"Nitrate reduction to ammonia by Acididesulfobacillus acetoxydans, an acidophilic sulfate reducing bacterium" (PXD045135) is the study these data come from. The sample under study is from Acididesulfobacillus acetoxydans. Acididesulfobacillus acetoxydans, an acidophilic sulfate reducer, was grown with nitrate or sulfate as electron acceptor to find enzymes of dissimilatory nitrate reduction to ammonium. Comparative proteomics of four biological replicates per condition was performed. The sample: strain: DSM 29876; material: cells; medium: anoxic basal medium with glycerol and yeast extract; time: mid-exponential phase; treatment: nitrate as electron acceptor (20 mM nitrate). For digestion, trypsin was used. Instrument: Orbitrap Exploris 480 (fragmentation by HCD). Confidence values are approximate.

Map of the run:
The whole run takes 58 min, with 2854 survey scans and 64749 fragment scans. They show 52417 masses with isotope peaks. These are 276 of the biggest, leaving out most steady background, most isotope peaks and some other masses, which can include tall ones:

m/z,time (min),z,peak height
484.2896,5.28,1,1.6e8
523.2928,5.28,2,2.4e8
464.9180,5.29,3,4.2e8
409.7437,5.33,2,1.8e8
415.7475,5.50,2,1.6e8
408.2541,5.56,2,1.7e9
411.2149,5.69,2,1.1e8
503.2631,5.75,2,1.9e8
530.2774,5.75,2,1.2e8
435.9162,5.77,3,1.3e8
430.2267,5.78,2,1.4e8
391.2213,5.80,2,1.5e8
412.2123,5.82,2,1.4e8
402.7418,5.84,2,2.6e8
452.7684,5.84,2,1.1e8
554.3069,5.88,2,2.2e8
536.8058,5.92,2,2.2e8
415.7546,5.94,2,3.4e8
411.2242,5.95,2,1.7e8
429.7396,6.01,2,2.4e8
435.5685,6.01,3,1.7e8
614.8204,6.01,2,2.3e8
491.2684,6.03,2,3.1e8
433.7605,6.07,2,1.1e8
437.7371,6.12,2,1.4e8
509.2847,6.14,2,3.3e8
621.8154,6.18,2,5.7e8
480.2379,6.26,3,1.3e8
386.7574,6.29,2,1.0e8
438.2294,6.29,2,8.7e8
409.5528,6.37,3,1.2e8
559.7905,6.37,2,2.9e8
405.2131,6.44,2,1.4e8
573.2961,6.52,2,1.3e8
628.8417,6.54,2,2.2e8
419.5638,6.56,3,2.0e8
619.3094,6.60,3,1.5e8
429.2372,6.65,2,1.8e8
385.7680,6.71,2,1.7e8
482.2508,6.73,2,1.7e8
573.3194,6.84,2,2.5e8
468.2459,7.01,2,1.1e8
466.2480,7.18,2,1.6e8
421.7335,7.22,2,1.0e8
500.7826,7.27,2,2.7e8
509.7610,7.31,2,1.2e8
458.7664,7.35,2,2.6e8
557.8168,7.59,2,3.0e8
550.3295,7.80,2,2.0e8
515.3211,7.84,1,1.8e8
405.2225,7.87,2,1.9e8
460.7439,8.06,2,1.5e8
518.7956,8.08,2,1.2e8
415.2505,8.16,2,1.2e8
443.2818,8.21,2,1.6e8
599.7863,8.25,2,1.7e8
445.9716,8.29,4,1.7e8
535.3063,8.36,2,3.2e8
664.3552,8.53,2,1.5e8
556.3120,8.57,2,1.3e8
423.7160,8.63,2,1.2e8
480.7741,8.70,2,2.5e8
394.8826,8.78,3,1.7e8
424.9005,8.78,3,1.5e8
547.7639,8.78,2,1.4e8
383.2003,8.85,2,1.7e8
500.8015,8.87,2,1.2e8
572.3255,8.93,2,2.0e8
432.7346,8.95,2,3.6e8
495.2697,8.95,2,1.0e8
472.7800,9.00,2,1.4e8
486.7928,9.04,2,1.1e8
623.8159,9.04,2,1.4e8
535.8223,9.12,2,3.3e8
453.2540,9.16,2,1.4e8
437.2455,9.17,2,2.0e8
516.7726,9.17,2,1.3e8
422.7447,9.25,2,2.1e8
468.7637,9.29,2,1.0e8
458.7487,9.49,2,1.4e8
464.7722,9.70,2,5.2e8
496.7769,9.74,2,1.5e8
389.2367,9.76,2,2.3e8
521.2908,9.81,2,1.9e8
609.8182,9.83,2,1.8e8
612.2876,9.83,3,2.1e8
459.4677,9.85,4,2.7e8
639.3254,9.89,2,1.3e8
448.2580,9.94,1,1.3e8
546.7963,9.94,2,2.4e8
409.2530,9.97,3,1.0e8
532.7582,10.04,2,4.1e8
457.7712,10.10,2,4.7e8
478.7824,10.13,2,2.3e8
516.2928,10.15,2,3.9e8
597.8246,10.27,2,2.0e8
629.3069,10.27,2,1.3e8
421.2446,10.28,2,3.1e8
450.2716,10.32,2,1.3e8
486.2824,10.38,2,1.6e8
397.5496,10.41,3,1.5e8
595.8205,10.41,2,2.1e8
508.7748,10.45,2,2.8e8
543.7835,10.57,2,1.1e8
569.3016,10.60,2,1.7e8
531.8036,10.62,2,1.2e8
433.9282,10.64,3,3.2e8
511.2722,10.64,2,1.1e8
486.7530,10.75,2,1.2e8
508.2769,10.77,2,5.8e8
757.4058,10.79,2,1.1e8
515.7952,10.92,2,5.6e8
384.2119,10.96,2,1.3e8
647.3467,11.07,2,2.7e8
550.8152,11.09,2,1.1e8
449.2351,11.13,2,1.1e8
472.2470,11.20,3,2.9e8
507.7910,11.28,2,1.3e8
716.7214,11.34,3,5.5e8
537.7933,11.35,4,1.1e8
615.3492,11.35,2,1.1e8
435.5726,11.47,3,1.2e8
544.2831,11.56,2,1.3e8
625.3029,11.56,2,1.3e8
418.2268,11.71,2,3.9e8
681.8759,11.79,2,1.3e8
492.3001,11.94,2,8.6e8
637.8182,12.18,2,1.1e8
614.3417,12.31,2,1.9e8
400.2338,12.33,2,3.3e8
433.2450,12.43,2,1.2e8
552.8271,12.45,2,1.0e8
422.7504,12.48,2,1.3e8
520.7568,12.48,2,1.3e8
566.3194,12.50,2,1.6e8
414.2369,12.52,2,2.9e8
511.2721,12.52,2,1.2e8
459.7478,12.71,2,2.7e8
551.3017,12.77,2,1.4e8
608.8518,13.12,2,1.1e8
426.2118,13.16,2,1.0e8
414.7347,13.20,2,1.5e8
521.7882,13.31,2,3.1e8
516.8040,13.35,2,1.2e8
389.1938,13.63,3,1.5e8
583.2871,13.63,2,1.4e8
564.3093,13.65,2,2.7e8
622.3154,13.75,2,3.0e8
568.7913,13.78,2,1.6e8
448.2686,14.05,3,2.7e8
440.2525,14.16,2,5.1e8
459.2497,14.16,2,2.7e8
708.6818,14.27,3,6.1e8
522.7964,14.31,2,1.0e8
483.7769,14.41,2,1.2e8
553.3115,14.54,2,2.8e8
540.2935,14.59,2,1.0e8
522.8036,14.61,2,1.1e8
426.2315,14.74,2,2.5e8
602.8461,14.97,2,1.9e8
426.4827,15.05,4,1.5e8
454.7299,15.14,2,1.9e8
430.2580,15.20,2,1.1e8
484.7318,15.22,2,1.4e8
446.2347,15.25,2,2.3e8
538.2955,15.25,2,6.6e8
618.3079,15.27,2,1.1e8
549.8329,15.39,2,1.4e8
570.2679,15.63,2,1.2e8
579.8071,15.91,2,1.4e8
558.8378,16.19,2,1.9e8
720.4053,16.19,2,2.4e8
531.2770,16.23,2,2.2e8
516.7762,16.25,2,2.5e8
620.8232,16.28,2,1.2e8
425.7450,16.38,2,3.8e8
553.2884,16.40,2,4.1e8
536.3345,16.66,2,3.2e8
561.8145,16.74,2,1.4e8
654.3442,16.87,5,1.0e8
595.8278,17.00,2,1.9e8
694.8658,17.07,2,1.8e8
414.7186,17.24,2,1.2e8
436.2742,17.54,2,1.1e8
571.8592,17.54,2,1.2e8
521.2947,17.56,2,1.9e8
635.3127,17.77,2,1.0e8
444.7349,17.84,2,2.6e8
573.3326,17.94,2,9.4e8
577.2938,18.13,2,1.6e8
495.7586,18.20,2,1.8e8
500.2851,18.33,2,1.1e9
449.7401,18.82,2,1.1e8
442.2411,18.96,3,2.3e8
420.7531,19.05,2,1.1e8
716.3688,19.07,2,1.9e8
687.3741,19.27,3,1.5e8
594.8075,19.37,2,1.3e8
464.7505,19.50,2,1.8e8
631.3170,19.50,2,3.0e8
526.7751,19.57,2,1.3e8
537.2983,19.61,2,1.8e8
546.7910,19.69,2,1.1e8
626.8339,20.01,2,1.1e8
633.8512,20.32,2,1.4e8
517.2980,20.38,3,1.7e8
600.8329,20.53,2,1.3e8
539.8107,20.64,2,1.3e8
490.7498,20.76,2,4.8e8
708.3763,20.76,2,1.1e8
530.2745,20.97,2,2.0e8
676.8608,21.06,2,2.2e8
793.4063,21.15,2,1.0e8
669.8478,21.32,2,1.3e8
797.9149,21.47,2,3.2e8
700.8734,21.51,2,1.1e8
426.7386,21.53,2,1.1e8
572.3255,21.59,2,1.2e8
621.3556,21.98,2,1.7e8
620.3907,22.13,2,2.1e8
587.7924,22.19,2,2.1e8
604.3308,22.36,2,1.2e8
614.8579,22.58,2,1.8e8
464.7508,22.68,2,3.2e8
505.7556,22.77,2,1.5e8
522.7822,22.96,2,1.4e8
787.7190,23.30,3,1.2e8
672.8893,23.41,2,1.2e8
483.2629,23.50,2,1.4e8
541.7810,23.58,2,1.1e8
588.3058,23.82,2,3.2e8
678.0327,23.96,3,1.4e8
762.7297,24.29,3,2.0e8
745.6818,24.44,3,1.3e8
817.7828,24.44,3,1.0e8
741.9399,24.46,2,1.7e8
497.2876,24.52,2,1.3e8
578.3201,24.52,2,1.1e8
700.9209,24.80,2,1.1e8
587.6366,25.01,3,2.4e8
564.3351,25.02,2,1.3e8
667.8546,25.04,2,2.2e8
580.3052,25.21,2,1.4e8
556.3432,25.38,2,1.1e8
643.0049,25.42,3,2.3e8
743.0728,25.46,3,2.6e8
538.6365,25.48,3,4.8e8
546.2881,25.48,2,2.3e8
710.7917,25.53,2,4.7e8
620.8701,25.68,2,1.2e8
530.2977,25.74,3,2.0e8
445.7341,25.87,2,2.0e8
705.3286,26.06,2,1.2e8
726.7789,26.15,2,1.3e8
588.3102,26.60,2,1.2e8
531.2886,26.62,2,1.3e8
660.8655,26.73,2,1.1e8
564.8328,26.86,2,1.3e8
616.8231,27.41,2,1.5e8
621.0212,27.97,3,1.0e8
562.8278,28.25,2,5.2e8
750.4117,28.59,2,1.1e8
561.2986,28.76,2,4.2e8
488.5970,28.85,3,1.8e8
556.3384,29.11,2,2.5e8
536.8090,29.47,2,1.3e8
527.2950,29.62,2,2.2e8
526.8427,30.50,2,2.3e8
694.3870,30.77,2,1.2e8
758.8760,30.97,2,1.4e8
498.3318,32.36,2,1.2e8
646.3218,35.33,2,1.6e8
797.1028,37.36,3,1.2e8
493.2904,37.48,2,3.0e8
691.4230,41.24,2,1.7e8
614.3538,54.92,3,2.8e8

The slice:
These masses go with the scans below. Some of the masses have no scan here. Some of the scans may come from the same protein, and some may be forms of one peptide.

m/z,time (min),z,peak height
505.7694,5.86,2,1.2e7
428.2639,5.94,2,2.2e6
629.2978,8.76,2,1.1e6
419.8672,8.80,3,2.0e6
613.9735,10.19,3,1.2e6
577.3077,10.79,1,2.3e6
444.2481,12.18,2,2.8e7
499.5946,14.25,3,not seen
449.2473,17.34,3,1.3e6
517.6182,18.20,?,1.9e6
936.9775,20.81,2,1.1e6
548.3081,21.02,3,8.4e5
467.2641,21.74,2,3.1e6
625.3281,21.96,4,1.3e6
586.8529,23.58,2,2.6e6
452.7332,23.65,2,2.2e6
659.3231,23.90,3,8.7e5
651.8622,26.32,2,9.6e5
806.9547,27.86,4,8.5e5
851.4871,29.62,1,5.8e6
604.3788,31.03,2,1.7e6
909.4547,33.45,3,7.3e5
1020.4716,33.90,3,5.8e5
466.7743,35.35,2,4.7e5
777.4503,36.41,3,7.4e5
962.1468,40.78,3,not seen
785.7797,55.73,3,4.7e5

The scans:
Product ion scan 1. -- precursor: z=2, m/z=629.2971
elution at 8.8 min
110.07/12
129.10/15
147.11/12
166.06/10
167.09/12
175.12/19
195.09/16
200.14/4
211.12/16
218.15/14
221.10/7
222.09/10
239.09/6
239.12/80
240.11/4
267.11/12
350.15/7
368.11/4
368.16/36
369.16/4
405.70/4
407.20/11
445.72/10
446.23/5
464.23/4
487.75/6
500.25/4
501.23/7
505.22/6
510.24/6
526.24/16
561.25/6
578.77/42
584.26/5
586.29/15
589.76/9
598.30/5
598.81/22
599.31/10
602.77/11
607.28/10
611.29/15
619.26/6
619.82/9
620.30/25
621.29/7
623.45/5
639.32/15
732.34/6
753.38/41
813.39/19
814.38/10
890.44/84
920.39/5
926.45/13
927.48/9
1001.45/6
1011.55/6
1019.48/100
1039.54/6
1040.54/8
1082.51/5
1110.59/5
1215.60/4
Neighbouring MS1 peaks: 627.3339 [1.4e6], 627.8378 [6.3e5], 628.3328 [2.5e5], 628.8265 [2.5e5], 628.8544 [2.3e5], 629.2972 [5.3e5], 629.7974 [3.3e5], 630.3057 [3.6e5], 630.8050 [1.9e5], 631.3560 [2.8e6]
Suggested sequence: THEHNLGMYR, probability 99%
Source protein: 4-hydroxybenzoate decarboxylase subunit C (DEACI_2493, A0A8S0WPC2)
Peak assignments:
  110.07 immonium H
  175.12 y1
  211.12 a2
  221.10 b2-H2O
  239.12 b2
  267.11 internal-HE
  350.15 b3-H2O
  368.16 b3
  445.72 y7++
  501.23 y8-H2O++
  505.22 b4
  510.24 y8++
  526.24 y4
  578.77 y9++
  619.26 b5
  620.30 precursor-H2O++
  639.32 y5
  732.34 b6
  753.38 y6
  890.44 y7
  920.39 b8
  1001.45 y8-H2O
  1019.48 y8

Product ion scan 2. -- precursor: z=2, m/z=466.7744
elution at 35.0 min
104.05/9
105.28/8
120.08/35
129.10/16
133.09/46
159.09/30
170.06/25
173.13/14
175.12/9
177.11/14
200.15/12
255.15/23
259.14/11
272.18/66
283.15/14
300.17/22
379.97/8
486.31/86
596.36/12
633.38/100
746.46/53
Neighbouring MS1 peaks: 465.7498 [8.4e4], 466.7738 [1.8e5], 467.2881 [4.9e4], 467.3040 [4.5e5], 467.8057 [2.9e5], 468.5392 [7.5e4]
Suggested sequence: WLFPLTR, probability 99%
Source protein: 4-hydroxybenzoate decarboxylase subunit C (DEACI_2493, A0A8S0WPC2)
Peak assignments:
  120.08 immonium F
  159.09 immonium W
  175.12 y1
  259.14 y2-NH3
  272.18 a2
  300.17 b2
  486.31 y4
  633.38 y5
  746.46 y6

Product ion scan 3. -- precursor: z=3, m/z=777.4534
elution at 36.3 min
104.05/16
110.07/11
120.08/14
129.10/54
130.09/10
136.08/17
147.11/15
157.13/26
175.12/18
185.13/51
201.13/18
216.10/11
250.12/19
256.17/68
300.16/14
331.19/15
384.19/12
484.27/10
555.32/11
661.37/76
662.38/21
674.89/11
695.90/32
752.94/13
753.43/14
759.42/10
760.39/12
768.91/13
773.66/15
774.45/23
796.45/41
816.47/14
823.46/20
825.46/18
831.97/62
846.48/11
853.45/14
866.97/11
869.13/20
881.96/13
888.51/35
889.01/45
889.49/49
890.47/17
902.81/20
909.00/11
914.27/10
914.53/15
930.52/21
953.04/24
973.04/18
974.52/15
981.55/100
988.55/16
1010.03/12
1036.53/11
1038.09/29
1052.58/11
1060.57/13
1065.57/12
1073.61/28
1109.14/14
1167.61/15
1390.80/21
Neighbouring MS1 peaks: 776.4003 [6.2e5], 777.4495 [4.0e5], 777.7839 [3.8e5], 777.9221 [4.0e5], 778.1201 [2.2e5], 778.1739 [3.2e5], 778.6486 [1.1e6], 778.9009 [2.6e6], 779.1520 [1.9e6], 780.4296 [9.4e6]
Suggested sequence: LAALGELASGVAHEIRNPLTAVK, probability 99%
Source protein: histidine kinase (DEACI_1549, A0A8S0XBT8)
Peak assignments:
  110.07 immonium H
  129.10 y1-H2O
  130.09 y1-NH3
  147.11 y1
  157.13 a2
  185.13 b2
  201.13 y4-NH3++
  216.10 internal-ASG
  256.17 b3
  300.16 internal-LGE
  555.32 b6
  674.89 y12++
  752.94 y14++
  753.43 y14++ iso1
  796.45 y15++
  823.46 y16-NH3++
  831.97 y16++
  888.51 y17++
  889.01 y17++ iso1
  953.04 y18++
  973.04 y19-NH3++
  981.55 y19++
  1038.09 y20++
  1073.61 y21++

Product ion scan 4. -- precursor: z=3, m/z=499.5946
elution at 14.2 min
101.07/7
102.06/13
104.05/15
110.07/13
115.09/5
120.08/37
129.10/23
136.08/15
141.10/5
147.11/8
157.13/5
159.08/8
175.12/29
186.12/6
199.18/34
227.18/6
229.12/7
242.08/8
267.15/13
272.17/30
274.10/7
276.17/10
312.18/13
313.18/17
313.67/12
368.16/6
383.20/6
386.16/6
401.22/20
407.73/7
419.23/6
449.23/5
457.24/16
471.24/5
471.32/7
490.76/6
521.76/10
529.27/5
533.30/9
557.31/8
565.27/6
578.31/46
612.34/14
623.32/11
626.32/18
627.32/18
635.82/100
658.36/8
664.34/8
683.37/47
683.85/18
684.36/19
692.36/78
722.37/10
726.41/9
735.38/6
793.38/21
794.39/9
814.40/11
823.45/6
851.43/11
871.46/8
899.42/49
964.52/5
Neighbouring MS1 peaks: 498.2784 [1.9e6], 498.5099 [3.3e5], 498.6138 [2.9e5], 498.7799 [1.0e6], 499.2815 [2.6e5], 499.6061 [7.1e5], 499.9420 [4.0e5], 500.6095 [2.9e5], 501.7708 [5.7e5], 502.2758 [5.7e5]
Suggested sequence: QRVDLAMGPQPER, probability 95%
Source protein: 4-hydroxybenzoate decarboxylase subunit C (DEACI_2493, A0A8S0WPC2)
Peak assignments:
  101.07 a1
  102.06 immonium E
  104.05 immonium M
  175.12 y1
  267.15 b2-H2O
  313.67 y5++
  401.22 y3
  490.76 y9-H2O++
  529.27 y4
  612.34 b5
  626.32 y5
  683.37 b6
  814.40 y7
  871.46 b8

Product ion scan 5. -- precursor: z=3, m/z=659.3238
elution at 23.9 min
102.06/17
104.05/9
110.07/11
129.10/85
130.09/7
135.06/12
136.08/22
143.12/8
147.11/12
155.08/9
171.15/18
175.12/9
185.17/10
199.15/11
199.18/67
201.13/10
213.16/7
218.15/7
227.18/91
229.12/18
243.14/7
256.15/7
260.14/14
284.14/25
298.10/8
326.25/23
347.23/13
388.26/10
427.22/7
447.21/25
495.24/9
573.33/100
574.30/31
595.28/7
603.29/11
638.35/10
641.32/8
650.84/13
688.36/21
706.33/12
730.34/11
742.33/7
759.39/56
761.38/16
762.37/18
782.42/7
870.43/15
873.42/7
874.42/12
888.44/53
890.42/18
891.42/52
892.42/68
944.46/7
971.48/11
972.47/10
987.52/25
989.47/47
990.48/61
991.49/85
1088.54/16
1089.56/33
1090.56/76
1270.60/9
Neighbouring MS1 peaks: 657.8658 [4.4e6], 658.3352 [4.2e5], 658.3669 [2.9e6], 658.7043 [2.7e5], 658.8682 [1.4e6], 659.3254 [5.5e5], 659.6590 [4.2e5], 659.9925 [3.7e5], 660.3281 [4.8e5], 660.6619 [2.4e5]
Suggested sequence: MKPWYPGEVEADPETVK, probability 99%
Source protein: 4-hydroxybenzoate decarboxylase subunit C (DEACI_2493, A0A8S0WPC2)
Peak assignments:
  102.06 immonium E
  104.05 immonium M
  129.10 y1-H2O
  130.09 y1-NH3
  136.08 immonium Y
  147.11 y1
  260.14 b2
  347.23 y3
  427.22 internal-PETV
  447.21 internal-PWY
  495.24 b8++
  573.33 y5
  688.36 y6
  706.33 b5
  742.33 b13-NH3++
  759.39 y7
  870.43 y8-H2O
  888.44 y8
  987.52 y9
  989.47 b8
  1088.54 b9
Apparently also in the isolation window: LLVVEEEDGLAK (2+, m/z 657.87): y2 218.15, b2 227.18, b3 326.25, y4 388.26, y7 761.38, y8 890.42

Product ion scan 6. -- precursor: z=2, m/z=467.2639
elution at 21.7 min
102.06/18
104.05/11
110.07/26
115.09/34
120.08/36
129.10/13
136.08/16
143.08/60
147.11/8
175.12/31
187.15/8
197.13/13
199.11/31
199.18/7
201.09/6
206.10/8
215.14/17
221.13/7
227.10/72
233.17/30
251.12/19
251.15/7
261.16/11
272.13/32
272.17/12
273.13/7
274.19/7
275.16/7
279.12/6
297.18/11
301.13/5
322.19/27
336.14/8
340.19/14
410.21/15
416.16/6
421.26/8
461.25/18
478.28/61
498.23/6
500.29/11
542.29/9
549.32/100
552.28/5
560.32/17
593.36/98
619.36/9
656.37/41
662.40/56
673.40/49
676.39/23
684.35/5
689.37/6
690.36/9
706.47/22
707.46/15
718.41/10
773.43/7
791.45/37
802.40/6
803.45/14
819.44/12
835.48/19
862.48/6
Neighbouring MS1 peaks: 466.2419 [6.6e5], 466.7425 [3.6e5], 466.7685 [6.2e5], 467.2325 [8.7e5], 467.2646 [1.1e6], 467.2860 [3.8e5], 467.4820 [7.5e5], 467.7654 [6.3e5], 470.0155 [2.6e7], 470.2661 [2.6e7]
Suggested sequence: AAELAGFVR, probability 99%
Source protein: NlpC/P60 family (DEACI_1563, A0A8S0W3F5)
Peak assignments:
  102.06 immonium E
  115.09 a2
  120.08 immonium F
  143.08 b2
  175.12 y1
  272.13 b3
  274.19 y2
  275.16 y5++
  421.26 y3
  461.25 y4-NH3
  478.28 y4
  549.32 y5
  662.40 y6
  773.43 y7-H2O
  791.45 y7
  862.48 y8

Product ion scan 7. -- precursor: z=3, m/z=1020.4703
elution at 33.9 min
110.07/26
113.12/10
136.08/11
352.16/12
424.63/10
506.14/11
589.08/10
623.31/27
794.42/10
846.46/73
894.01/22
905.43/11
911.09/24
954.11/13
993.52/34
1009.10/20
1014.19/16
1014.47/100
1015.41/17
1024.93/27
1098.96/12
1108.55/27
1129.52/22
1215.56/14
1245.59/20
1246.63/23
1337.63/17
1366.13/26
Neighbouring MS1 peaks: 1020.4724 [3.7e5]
Suggested sequence: QAEGPFGDHYGYYSLQ[Deamidated]HDFPVFQAER, probability 75%
Source protein: 4-hydroxybenzoate decarboxylase subunit C (DEACI_2493, A0A8S0WPC2), if the peptide is right
Peak assignments:
  110.07 immonium H
  136.08 immonium Y
  623.31 y10++
  846.46 y7
  911.09 y23+++
  954.11 y24+++
  993.52 y8
  1014.47 precursor-H2O+++
  1024.93 b18-H2O++
  1098.96 b19-NH3++
  1108.55 y9
  1129.52 y18++
  1215.56 y20++
  1245.59 y10
  1337.63 y22++
  1366.13 y23++

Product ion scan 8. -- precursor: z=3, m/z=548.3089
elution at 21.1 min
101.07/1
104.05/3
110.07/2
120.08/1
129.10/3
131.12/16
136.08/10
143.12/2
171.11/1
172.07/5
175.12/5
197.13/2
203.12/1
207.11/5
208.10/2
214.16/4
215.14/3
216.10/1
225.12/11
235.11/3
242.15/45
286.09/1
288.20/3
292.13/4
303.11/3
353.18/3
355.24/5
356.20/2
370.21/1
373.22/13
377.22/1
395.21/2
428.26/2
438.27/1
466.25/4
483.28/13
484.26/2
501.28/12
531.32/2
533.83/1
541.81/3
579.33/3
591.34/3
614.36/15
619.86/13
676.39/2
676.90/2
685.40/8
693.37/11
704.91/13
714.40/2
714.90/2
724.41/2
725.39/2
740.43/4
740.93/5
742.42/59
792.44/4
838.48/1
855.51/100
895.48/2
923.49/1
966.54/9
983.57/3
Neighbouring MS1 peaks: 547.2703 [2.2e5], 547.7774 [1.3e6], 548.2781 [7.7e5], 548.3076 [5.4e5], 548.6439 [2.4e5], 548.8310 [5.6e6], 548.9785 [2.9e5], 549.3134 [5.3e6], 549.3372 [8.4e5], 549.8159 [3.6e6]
Suggested sequence: YAGLGVAVGNARPEIR, probability 99%
Source protein: Cof protein (DEACI_0321, A0A8S0WKY3)
Peak assignments:
  136.08 immonium Y
  175.12 y1
  207.11 a2
  235.11 b2
  288.20 y2
  292.13 b3
  541.81 y10++
  591.34 y11++
  619.86 y12++
  704.91 y14++
  724.41 y6-NH3
  740.43 y15++
  740.93 y15++ iso1
  895.48 y8-NH3
Apparently also in the isolation window: GNMVNLAGYR (2+, m/z 547.78): b2 172.07, b3 303.11, y5 579.33, y6 693.37, y7 792.44

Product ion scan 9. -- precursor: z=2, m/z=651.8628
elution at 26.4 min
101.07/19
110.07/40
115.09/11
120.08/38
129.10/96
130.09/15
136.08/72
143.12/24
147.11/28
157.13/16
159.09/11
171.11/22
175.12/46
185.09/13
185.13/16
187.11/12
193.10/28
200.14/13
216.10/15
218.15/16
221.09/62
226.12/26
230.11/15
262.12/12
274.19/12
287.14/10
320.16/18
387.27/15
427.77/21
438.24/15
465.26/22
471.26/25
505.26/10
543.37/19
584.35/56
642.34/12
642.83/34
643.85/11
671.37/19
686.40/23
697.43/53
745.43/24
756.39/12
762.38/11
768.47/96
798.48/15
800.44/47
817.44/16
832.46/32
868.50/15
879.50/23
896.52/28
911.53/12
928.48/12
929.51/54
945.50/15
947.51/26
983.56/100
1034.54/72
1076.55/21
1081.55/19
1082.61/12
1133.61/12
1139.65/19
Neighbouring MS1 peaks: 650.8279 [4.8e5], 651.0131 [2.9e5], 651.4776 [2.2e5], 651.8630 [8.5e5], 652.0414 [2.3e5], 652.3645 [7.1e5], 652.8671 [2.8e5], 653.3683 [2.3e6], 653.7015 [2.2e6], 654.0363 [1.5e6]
Suggested sequence: YGVSQAILD[Dehydrated]GVAK, probability 85%
Source protein: methylaspartate ammonia-lyase (DEACI_0128, A0A8S0WDS4)
Peak assignments:
  101.07 immonium Q
  129.10 y1-H2O
  130.09 y1-NH3
  136.08 immonium Y
  147.11 y1
  193.10 a2
  200.14 y2-H2O
  218.15 y2
  221.09 b2
  287.14 internal-SQA
  320.16 b3
  471.26 y5
  584.35 y6
  697.43 y7
  768.47 y8
  832.46 b8
  879.50 y9-NH3
  896.52 y9
  983.56 y10
  1082.61 y11
  1139.65 y12

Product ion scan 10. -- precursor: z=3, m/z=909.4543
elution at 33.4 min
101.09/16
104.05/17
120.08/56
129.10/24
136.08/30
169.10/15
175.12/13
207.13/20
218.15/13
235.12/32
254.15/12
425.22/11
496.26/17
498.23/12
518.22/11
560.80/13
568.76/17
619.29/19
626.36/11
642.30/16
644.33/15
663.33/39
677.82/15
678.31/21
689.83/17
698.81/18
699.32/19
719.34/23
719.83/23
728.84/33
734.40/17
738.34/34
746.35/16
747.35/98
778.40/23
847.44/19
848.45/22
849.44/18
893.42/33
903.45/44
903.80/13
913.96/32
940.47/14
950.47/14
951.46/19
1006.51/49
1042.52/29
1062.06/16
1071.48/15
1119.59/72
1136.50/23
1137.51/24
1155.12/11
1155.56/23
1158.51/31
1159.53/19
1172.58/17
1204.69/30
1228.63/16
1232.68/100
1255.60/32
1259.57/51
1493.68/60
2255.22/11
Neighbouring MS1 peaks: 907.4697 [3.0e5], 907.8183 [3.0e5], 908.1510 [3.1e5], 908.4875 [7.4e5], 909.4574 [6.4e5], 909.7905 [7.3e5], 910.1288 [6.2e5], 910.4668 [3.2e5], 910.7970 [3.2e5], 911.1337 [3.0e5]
Suggested sequence: FRPETDFILIPHTSMDTLDYTGR selected as M+1, probability 99%
Source protein: 4-hydroxybenzoate decarboxylase subunit C (DEACI_2493, A0A8S0WPC2)
Peak assignments:
  104.05 immonium M
  120.08 immonium F
  136.08 immonium Y
  175.12 y1
  207.13 internal-PH-CO
  235.12 internal-PH
  496.26 y4
  698.81 y12++
  699.32 y12++ iso1
  738.34 y13-H2O++
  746.35 b6
  747.35 y13++
  893.42 b7
  903.45 precursor-NH3+++
  1006.51 b8
  1071.48 y9
  1119.59 b9
  1158.51 y10
  1204.69 a10
  1232.68 b10
  1259.57 y11
  1493.68 y13

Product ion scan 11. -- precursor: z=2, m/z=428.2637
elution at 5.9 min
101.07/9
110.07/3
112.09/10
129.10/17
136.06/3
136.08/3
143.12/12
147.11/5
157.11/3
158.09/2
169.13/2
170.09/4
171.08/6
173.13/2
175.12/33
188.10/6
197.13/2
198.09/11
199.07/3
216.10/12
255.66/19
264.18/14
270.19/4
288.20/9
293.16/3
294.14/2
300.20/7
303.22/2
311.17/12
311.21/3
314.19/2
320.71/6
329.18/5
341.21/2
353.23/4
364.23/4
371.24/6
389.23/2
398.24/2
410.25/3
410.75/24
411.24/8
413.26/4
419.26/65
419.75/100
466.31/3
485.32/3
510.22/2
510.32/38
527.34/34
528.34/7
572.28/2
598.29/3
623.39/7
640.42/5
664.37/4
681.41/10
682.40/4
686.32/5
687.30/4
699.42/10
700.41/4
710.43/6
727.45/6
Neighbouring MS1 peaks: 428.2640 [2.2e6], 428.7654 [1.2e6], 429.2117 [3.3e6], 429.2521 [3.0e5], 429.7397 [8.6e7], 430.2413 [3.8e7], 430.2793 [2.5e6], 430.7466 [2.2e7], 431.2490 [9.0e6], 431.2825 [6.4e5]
Suggested sequence: QSLPVRR, probability 45%
Source protein: 4-hydroxybenzoate decarboxylase subunit C (DEACI_2493, A0A8S0WPC2), if the peptide is right
Peak assignments:
  101.07 a1
  112.09 immonium R-NH3
  157.11 y1-H2O
  158.09 y1-NH3
  169.13 internal-PV-CO
  175.12 y1
  188.10 a2
  197.13 internal-PV
  198.09 b2-H2O
  199.07 b2-NH3
  216.10 b2
  255.66 y4-NH3++
  264.18 y4++
  311.17 b3-H2O
  314.19 y2-NH3
  320.71 y5++
  329.18 b3
  341.21 b6++
  353.23 internal-PVR
  364.23 y6++
  413.26 y3-NH3
  419.26 precursor-H2O++
  419.75 precursor-NH3++
  510.32 y4-NH3
  527.34 y4
  623.39 y5-NH3
  640.42 y5
  664.37 b6-NH3
  681.41 b6
  710.43 y6-NH3
  727.45 y6

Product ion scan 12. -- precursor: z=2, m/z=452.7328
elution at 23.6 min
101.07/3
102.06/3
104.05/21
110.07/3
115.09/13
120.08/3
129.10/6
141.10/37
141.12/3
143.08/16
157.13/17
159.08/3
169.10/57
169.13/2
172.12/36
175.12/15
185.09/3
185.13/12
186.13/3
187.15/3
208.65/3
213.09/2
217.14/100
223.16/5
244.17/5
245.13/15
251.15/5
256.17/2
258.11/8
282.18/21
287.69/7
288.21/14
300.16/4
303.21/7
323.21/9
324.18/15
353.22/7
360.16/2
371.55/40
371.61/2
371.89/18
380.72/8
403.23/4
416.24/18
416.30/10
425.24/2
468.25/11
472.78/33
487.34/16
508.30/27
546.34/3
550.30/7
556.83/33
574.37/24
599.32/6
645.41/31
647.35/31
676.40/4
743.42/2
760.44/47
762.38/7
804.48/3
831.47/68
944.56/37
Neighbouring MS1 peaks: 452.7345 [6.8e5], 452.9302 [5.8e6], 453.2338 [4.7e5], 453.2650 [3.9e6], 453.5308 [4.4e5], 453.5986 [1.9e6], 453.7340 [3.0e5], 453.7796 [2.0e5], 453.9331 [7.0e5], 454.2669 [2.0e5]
Suggested sequence: AADPFDLR, probability 90%
Source protein: methylaspartate ammonia-lyase (DEACI_0128, A0A8S0WDS4)
Peak assignments:
  115.09 a2
  120.08 immonium F
  143.08 b2
  175.12 y1
  258.11 b3
  288.21 y2
  324.18 y5++
  403.23 y3
  550.30 y4
  647.35 y5
  762.38 y6
Apparently also in the isolation window: MLPALADASALKR (3+, m/z 452.93): b2 245.13, y2 303.21, y3 416.30, y4 487.34, y5 574.37, y6 645.41, y7 760.44, y8 831.47, y9 944.56

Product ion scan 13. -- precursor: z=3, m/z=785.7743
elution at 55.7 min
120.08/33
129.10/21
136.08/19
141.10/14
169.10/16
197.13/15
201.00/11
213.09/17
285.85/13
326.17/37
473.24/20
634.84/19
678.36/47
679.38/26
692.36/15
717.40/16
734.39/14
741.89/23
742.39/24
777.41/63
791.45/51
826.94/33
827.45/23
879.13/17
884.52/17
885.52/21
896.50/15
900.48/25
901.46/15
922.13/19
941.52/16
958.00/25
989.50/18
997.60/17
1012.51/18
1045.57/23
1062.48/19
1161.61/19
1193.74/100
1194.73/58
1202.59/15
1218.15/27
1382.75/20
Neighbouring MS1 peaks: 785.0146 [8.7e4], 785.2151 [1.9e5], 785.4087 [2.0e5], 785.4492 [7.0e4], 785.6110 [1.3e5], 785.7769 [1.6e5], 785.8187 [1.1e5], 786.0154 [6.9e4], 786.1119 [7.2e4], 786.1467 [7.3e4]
Suggested sequence: DPLFLAEDFIPVILEEIRPK selected as M+1, probability 85%
Source protein: methylaspartate ammonia-lyase (DEACI_0128, A0A8S0WDS4)
Peak assignments:
  120.08 immonium F
  129.10 y1-H2O
  213.09 b2
  326.17 b3
  473.24 b4
  884.52 y7
  885.52 y7 iso1
  941.52 y16++
  997.60 y8
  1193.74 y10

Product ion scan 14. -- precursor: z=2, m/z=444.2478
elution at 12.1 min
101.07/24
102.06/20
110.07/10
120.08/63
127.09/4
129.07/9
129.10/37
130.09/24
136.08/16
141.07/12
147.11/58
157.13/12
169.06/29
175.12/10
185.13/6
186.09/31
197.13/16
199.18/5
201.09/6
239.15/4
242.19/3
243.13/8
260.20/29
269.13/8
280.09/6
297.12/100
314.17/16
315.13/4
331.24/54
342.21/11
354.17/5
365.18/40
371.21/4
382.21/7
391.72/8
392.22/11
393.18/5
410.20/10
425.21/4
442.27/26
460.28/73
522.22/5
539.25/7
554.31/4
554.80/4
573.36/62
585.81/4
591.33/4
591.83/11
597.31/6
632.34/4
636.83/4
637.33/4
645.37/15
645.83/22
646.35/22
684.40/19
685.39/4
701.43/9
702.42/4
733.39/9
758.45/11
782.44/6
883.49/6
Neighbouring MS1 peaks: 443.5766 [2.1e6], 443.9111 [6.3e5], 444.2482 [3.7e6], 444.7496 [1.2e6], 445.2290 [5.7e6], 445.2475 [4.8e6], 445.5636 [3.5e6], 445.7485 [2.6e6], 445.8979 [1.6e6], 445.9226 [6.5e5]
Suggested sequence: EGQLEALK, probability 99%
Source protein: methylaspartate ammonia-lyase (DEACI_0128, A0A8S0WDS4)
Peak assignments:
  101.07 immonium Q
  102.06 a1
  129.10 y1-H2O
  130.09 y1-NH3
  147.11 y1
  157.13 internal-AL-CO
  169.06 b2-H2O
  185.13 internal-AL
  186.09 internal-GQ
  201.09 internal-EA
  242.19 y2-H2O
  243.13 internal-LE
  260.20 y2
  297.12 b3-H2O
  314.17 internal-LEA
  315.13 b3
  331.24 y3
  342.21 y6-H2O++
  371.21 y7-NH3++
  410.20 b4-H2O
  442.27 y4-H2O
  460.28 y4
  539.25 b5-H2O
  573.36 y5
  684.40 y6-NH3
  701.43 y6
  758.45 y7

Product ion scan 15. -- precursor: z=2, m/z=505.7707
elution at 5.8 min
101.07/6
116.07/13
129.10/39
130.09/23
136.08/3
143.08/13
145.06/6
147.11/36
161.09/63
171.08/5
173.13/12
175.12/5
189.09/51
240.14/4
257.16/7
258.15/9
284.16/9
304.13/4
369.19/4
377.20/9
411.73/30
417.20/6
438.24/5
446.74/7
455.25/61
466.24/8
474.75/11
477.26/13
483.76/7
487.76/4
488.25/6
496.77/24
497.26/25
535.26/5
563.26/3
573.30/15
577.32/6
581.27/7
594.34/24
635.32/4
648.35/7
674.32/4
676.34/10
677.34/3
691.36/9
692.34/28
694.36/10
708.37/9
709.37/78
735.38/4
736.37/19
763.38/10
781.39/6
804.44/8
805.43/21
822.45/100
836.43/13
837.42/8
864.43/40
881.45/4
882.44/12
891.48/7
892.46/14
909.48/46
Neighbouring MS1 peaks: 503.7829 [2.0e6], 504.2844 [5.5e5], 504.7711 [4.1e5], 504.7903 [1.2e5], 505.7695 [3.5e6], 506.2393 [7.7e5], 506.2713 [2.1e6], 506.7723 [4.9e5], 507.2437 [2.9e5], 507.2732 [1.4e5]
Suggested sequence: TSIDRYQK, probability 99%
Source protein: NlpC/P60 family (DEACI_1563, A0A8S0W3F5)
Peak assignments:
  101.07 immonium Q
  129.10 y1-H2O
  130.09 y1-NH3
  136.08 immonium Y
  147.11 y1
  161.09 a2
  171.08 b2-H2O
  189.09 b2
  257.16 y2-H2O
  258.15 y2-NH3
  284.16 b3-H2O
  411.73 y6++
  417.20 b4
  438.24 y3
  446.74 y7-NH3++
  455.25 y7++
  496.77 precursor-H2O++
  497.26 precursor-NH3++
  563.26 internal-DRYQ
  573.30 b5
  577.32 y4-NH3
  594.34 y4
  691.36 y5-H2O
  692.34 y5-NH3
  708.37 a6
  709.37 y5
  736.37 b6
  804.44 y6-H2O
  805.43 y6-NH3
  822.45 y6
  836.43 a7
  864.43 b7
  891.48 y7-H2O
  892.46 y7-NH3
  909.48 y7

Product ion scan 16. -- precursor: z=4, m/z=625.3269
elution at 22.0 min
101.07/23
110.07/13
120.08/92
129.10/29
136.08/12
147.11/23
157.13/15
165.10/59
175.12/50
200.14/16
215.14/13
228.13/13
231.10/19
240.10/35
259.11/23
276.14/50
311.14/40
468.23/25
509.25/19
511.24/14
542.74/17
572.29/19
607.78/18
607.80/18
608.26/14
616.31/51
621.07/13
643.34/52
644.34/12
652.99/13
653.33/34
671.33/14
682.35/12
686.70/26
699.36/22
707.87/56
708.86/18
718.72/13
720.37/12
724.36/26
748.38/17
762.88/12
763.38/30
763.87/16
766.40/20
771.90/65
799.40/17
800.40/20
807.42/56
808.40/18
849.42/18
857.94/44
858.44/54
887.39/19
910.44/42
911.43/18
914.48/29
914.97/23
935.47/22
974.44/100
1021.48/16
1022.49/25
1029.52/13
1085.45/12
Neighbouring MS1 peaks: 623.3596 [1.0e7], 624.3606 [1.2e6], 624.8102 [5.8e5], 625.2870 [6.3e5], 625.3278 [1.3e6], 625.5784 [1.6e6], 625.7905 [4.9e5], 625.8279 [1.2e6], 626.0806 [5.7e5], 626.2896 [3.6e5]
Suggested sequence: QQALTELTAQEAQLENERNRR, probability 90%
Source protein: NlpC/P60 family (DEACI_1563, A0A8S0W3F5)
Peak assignments:
  101.07 a1
  175.12 y1
  240.10 b2-NH3
  311.14 b3-NH3
  572.29 y14+++
  621.07 precursor-NH3++++
  643.34 y10++
  652.99 y16+++
  653.33 b6-H2O
  671.33 b6
  686.70 y17+++
  699.36 y11-NH3++
  707.87 y11++
  762.88 y12-H2O++
  763.38 y12-NH3++
  766.40 b7-H2O
  771.90 y12++
  807.42 y13++
  849.42 y14-NH3++
  857.94 y14++
  858.44 y14++ iso1
  914.48 y15++
  1029.52 y17++

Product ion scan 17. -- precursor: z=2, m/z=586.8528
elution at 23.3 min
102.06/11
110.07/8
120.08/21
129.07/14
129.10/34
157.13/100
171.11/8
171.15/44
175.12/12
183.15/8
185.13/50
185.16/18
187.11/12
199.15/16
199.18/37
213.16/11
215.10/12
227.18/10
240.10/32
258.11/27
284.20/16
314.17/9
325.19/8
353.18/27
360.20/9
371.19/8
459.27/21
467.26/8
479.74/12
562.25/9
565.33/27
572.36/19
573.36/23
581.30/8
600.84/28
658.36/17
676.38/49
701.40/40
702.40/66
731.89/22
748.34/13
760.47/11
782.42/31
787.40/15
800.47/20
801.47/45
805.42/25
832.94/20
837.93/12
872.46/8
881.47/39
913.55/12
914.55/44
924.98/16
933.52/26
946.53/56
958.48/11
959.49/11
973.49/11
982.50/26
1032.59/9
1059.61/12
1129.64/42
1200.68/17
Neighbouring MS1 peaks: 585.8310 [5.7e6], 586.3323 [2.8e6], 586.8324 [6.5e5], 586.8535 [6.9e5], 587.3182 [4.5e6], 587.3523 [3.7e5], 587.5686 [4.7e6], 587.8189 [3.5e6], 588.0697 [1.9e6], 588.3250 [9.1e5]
Suggested sequence: ILGEGQLTLTK, probability 90%
Source protein: 4-hydroxybenzoate decarboxylase subunit C (DEACI_2493, A0A8S0WPC2)
Peak assignments:
  102.06 immonium E
  129.10 y1-H2O
  199.18 a2
  227.18 b2
  284.20 b3
  581.30 b6-NH3
  760.47 y7
  946.53 y9
  1059.61 y10

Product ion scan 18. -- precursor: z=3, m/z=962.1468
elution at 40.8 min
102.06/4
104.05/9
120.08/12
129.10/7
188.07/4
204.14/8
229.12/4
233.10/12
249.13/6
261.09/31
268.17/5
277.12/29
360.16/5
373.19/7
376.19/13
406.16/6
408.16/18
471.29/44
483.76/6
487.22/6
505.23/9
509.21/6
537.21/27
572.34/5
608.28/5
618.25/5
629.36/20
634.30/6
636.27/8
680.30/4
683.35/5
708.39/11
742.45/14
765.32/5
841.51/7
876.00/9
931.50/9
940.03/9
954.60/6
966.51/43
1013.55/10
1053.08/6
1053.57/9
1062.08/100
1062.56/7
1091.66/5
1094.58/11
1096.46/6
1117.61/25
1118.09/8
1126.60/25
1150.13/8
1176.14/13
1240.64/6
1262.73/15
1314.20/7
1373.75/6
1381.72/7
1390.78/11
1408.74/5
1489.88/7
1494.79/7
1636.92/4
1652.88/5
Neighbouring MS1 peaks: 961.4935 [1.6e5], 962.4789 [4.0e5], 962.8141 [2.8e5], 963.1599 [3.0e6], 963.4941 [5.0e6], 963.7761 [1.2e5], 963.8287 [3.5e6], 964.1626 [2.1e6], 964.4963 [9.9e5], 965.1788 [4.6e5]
Suggested sequence: TSESQFTEGEPVALSNLQPGDLVFYR, probability 60%
Source protein: NlpC/P60 family (DEACI_1563, A0A8S0W3F5), if the peptide is right
Peak assignments:
  102.06 immonium E
  120.08 immonium F
  483.76 y8++
  680.30 b6
  1094.58 y9
  1096.46 b10
  1240.64 y22++
  1408.74 y12

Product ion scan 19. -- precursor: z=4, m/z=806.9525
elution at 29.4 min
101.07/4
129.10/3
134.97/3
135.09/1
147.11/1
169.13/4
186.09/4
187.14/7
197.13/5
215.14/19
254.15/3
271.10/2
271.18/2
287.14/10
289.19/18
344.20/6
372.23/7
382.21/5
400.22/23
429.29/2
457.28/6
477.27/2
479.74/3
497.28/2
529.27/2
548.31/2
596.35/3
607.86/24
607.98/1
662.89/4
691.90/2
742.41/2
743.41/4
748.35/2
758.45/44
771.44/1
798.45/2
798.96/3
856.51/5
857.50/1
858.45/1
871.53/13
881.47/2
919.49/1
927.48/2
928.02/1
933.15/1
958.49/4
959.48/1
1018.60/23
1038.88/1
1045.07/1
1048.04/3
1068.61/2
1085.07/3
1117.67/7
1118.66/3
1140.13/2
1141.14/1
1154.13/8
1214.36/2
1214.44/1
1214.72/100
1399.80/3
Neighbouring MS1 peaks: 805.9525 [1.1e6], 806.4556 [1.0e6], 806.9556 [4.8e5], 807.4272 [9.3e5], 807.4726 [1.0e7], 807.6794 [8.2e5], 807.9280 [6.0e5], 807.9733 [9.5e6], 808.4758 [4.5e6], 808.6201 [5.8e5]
Suggested sequence: unknown
Seems to contain ions of: LTGQPVFIPLASTAAK (2+, m/z 807.47): y1 147.11, b2 215.14, y3 289.19, b4 400.22, y5 477.27, b7 743.41, y8 758.45, y9 871.53, y10 1018.60, y12 1214.72, y14 1399.80

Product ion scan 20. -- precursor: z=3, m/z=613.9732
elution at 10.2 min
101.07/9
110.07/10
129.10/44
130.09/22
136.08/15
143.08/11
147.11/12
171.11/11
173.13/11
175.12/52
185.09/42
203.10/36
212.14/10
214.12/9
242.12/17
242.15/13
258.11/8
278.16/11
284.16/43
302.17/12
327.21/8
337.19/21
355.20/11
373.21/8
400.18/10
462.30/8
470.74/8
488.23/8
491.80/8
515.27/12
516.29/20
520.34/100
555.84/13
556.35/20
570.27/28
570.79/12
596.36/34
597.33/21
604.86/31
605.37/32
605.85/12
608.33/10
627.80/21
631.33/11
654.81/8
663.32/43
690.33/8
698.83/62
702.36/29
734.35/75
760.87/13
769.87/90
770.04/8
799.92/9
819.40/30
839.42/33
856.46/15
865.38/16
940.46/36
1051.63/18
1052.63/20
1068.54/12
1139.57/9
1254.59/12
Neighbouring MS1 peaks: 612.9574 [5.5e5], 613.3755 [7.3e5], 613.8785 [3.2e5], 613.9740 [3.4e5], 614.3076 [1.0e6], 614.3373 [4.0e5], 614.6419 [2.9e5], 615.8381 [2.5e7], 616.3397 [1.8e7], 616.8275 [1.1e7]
Suggested sequence: TTVAAAADAQTHADNVQR, probability 99%
Source protein: NlpC/P60 family (DEACI_1563, A0A8S0W3F5)
Peak assignments:
  101.07 immonium Q
  110.07 immonium H
  143.08 internal-AA
  171.11 internal-VA
  175.12 y1
  185.09 b2-H2O
  203.10 b2
  214.12 internal-NV
  242.15 internal-VAA
  258.11 internal-AAD
  284.16 b3-H2O
  302.17 b3
  355.20 b4-H2O
  373.21 b4
  400.18 internal-ADNV
  470.74 y8++
  516.29 y4
  627.80 y11++
  631.33 y5
  654.81 y12-NH3++
  663.32 y12++
  690.33 y13-NH3++
  698.83 y13++
  702.36 y6
  734.35 y14++
  760.87 y15-H2O++
  769.87 y15++
  819.40 y16++
  839.42 y7
  940.46 y8
  1068.54 y9
  1139.57 y10
  1254.59 y11

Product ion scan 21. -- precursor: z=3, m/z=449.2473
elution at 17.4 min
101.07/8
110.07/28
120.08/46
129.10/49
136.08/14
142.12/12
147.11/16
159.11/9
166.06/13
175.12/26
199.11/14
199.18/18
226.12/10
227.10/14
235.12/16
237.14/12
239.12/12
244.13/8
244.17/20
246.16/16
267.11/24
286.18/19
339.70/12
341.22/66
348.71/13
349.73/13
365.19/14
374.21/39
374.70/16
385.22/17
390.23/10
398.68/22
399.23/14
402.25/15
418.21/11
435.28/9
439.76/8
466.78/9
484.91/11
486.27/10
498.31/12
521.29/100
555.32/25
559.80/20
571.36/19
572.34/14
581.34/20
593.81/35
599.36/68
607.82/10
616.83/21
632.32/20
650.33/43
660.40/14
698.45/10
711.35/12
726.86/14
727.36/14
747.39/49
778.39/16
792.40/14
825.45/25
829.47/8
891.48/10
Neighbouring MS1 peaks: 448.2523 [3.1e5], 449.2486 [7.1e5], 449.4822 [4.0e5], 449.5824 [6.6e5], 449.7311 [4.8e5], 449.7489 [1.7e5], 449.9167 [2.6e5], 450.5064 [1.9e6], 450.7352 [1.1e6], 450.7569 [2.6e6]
Suggested sequence: LDRLTPEFQAR, probability 99%
Source protein: Cof protein (DEACI_0321, A0A8S0WKY3)
Peak assignments:
  101.07 immonium Q
  120.08 immonium F
  175.12 y1
  199.11 internal-TP
  227.10 internal-PE
  246.16 y2
  339.70 b6-H2O++
  348.71 b6++
  365.19 y6-H2O++
  385.22 b3
  486.27 internal-DRLT
  498.31 b4
  521.29 y4
  571.36 a5
  581.34 b5-H2O
  599.36 b5
  607.82 y10-H2O++
  616.83 y10++
  632.32 y5-H2O
  650.33 y5
  747.39 y6
  825.45 b7

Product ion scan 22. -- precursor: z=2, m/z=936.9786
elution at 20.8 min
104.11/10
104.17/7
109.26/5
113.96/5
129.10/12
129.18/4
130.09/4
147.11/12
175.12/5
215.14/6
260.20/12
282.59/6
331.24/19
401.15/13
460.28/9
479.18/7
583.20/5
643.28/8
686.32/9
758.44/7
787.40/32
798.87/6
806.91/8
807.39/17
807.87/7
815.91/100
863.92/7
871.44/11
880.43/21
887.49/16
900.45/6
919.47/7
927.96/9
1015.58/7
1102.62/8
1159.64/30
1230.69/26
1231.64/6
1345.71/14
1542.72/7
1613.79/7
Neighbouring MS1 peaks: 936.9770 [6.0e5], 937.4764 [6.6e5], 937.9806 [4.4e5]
Compared with scan 14, the neutral mass is about 985.46 Da heavier. Recurring here: that scan's y1, y2, y3, y4 and y7.
Suggested sequence: IEGPMDAGSKEGQLEALK, probability 99%
Source protein: methylaspartate ammonia-lyase (DEACI_0128, A0A8S0WDS4)
Peak assignments:
  129.10 y1-H2O
  130.09 y1-NH3
  147.11 y1
  215.14 a2
  260.20 y2
  331.24 y3
  401.15 internal-GPMD
  460.28 y4
  643.28 b6
  758.44 y7
  787.40 y15++
  798.87 b16-NH3++
  806.91 y16-H2O++
  807.39 b16++
  815.91 y16++
  863.92 b17++
  871.44 y17-H2O++
  880.43 y17++
  887.49 y8
  1015.58 y9
  1102.62 y10
  1159.64 y11
  1345.71 y13
  1542.72 b15
  1613.79 y16-NH3

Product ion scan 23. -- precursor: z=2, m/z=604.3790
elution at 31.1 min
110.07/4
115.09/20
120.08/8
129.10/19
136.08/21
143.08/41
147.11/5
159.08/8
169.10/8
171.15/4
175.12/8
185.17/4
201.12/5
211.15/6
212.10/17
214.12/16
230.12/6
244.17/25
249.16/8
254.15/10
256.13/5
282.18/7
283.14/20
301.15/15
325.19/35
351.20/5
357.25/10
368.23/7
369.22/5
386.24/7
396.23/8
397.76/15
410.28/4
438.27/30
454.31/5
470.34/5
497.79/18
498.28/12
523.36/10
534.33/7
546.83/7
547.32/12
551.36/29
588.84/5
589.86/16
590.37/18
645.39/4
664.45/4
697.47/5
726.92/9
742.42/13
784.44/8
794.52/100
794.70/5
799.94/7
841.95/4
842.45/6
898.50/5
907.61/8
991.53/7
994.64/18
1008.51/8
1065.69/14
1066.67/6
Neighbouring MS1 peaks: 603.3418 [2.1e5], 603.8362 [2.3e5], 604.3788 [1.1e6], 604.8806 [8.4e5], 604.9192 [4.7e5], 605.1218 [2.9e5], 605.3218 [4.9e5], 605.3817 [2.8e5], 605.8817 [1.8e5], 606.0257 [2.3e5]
Suggested sequence: AAASLPNLLLPK, probability 99%
Source protein: 4-hydroxybenzoate decarboxylase subunit C (DEACI_2493, A0A8S0WPC2)
Peak assignments:
  115.09 a2
  129.10 y1-H2O
  143.08 b2
  147.11 y1
  159.08 internal-AS
  201.12 internal-SL
  211.15 internal-LP
  212.10 internal-PN
  214.12 b3
  230.12 internal-AAS
  244.17 y2
  283.14 b4-H2O
  301.15 b4
  325.19 internal-LPN
  357.25 y3
  396.23 b5-H2O
  397.76 y7++
  438.27 internal-LPNL
  454.31 y8++
  470.34 y4
  551.36 internal-PNLLL
  697.47 y6
  794.52 y7
  907.61 y8
  994.64 y9
  1065.69 y10

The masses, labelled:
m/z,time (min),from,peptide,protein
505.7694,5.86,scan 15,TSIDRYQK,NlpC/P60 family (A0A8S0W3F5)
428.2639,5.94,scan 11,QSLPVRR (only a guess),"4-hydroxybenzoate decarboxylase subunit C (A0A8S0WPC2), if the peptide is right"
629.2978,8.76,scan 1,THEHNLGMYR,4-hydroxybenzoate decarboxylase subunit C (A0A8S0WPC2)
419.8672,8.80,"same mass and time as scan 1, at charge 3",THEHNLGMYR,4-hydroxybenzoate decarboxylase subunit C (A0A8S0WPC2)
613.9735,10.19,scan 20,TTVAAAADAQTHADNVQR,NlpC/P60 family (A0A8S0W3F5)
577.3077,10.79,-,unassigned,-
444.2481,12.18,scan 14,EGQLEALK,methylaspartate ammonia-lyase (A0A8S0WDS4)
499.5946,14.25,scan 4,QRVDLAMGPQPER,4-hydroxybenzoate decarboxylase subunit C (A0A8S0WPC2)
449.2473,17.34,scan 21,LDRLTPEFQAR,Cof protein (A0A8S0WKY3)
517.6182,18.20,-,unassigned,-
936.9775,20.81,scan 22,IEGPMDAGSKEGQLEALK,methylaspartate ammonia-lyase (A0A8S0WDS4)
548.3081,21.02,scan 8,YAGLGVAVGNARPEIR,Cof protein (A0A8S0WKY3)
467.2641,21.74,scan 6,AAELAGFVR,NlpC/P60 family (A0A8S0W3F5)
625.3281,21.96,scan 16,QQALTELTAQEAQLENERNRR,NlpC/P60 family (A0A8S0W3F5)
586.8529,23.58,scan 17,ILGEGQLTLTK,4-hydroxybenzoate decarboxylase subunit C (A0A8S0WPC2)
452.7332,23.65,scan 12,AADPFDLR,methylaspartate ammonia-lyase (A0A8S0WDS4)
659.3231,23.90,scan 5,MKPWYPGEVEADPETVK,4-hydroxybenzoate decarboxylase subunit C (A0A8S0WPC2)
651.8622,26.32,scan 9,YGVSQAILD[Dehydrated]GVAK,methylaspartate ammonia-lyase (A0A8S0WDS4)
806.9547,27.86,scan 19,unassigned,-
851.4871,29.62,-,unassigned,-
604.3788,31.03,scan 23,AAASLPNLLLPK,4-hydroxybenzoate decarboxylase subunit C (A0A8S0WPC2)
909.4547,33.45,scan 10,FRPETDFILIPHTSMDTLDYTGR selected as M+1,4-hydroxybenzoate decarboxylase subunit C (A0A8S0WPC2)
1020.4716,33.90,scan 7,QAEGPFGDHYGYYSLQ[Deamidated]HDFPVFQAER (uncertain),"4-hydroxybenzoate decarboxylase subunit C (A0A8S0WPC2), if the peptide is right"
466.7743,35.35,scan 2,WLFPLTR,4-hydroxybenzoate decarboxylase subunit C (A0A8S0WPC2)
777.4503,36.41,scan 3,LAALGELASGVAHEIRNPLTAVK,histidine kinase (A0A8S0XBT8)
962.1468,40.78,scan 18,TSESQFTEGEPVALSNLQPGDLVFYR (uncertain),"NlpC/P60 family (A0A8S0W3F5), if the peptide is right"
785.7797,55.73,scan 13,DPLFLAEDFIPVILEEIRPK selected as M+1,methylaspartate ammonia-lyase (A0A8S0WDS4)

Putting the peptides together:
- Scans 1, 2, 4, 5, 10, 17 and 23: 7 peptides of 4-hydroxybenzoate decarboxylase subunit C (DEACI_2493, A0A8S0WPC2). These scans cover residues 67-79, 84-95, 105-111, 163-172, 375-385, 410-432 and 562-578 of its 595 residues. Scans 7 and 11 may belong here too.
- Scans 6, 15, 16 and 20: 4 peptides of NlpC/P60 family (DEACI_1563, A0A8S0W3F5). These scans cover residues 98-105, 111-140 and 239-256 of its 414 residues. Scan 18 may belong here too.
- Scans 8 and 21: 2 peptides of Cof protein (DEACI_0321, A0A8S0WKY3). These scans cover residues 160-170 and 227-242 of its 273 residues.
- Scans 9, 12, 13, 14 and 22: 5 peptides of methylaspartate ammonia-lyase (DEACI_0128, A0A8S0WDS4). These scans cover residues 81-100, 133-145 and 264-289 of its 425 residues.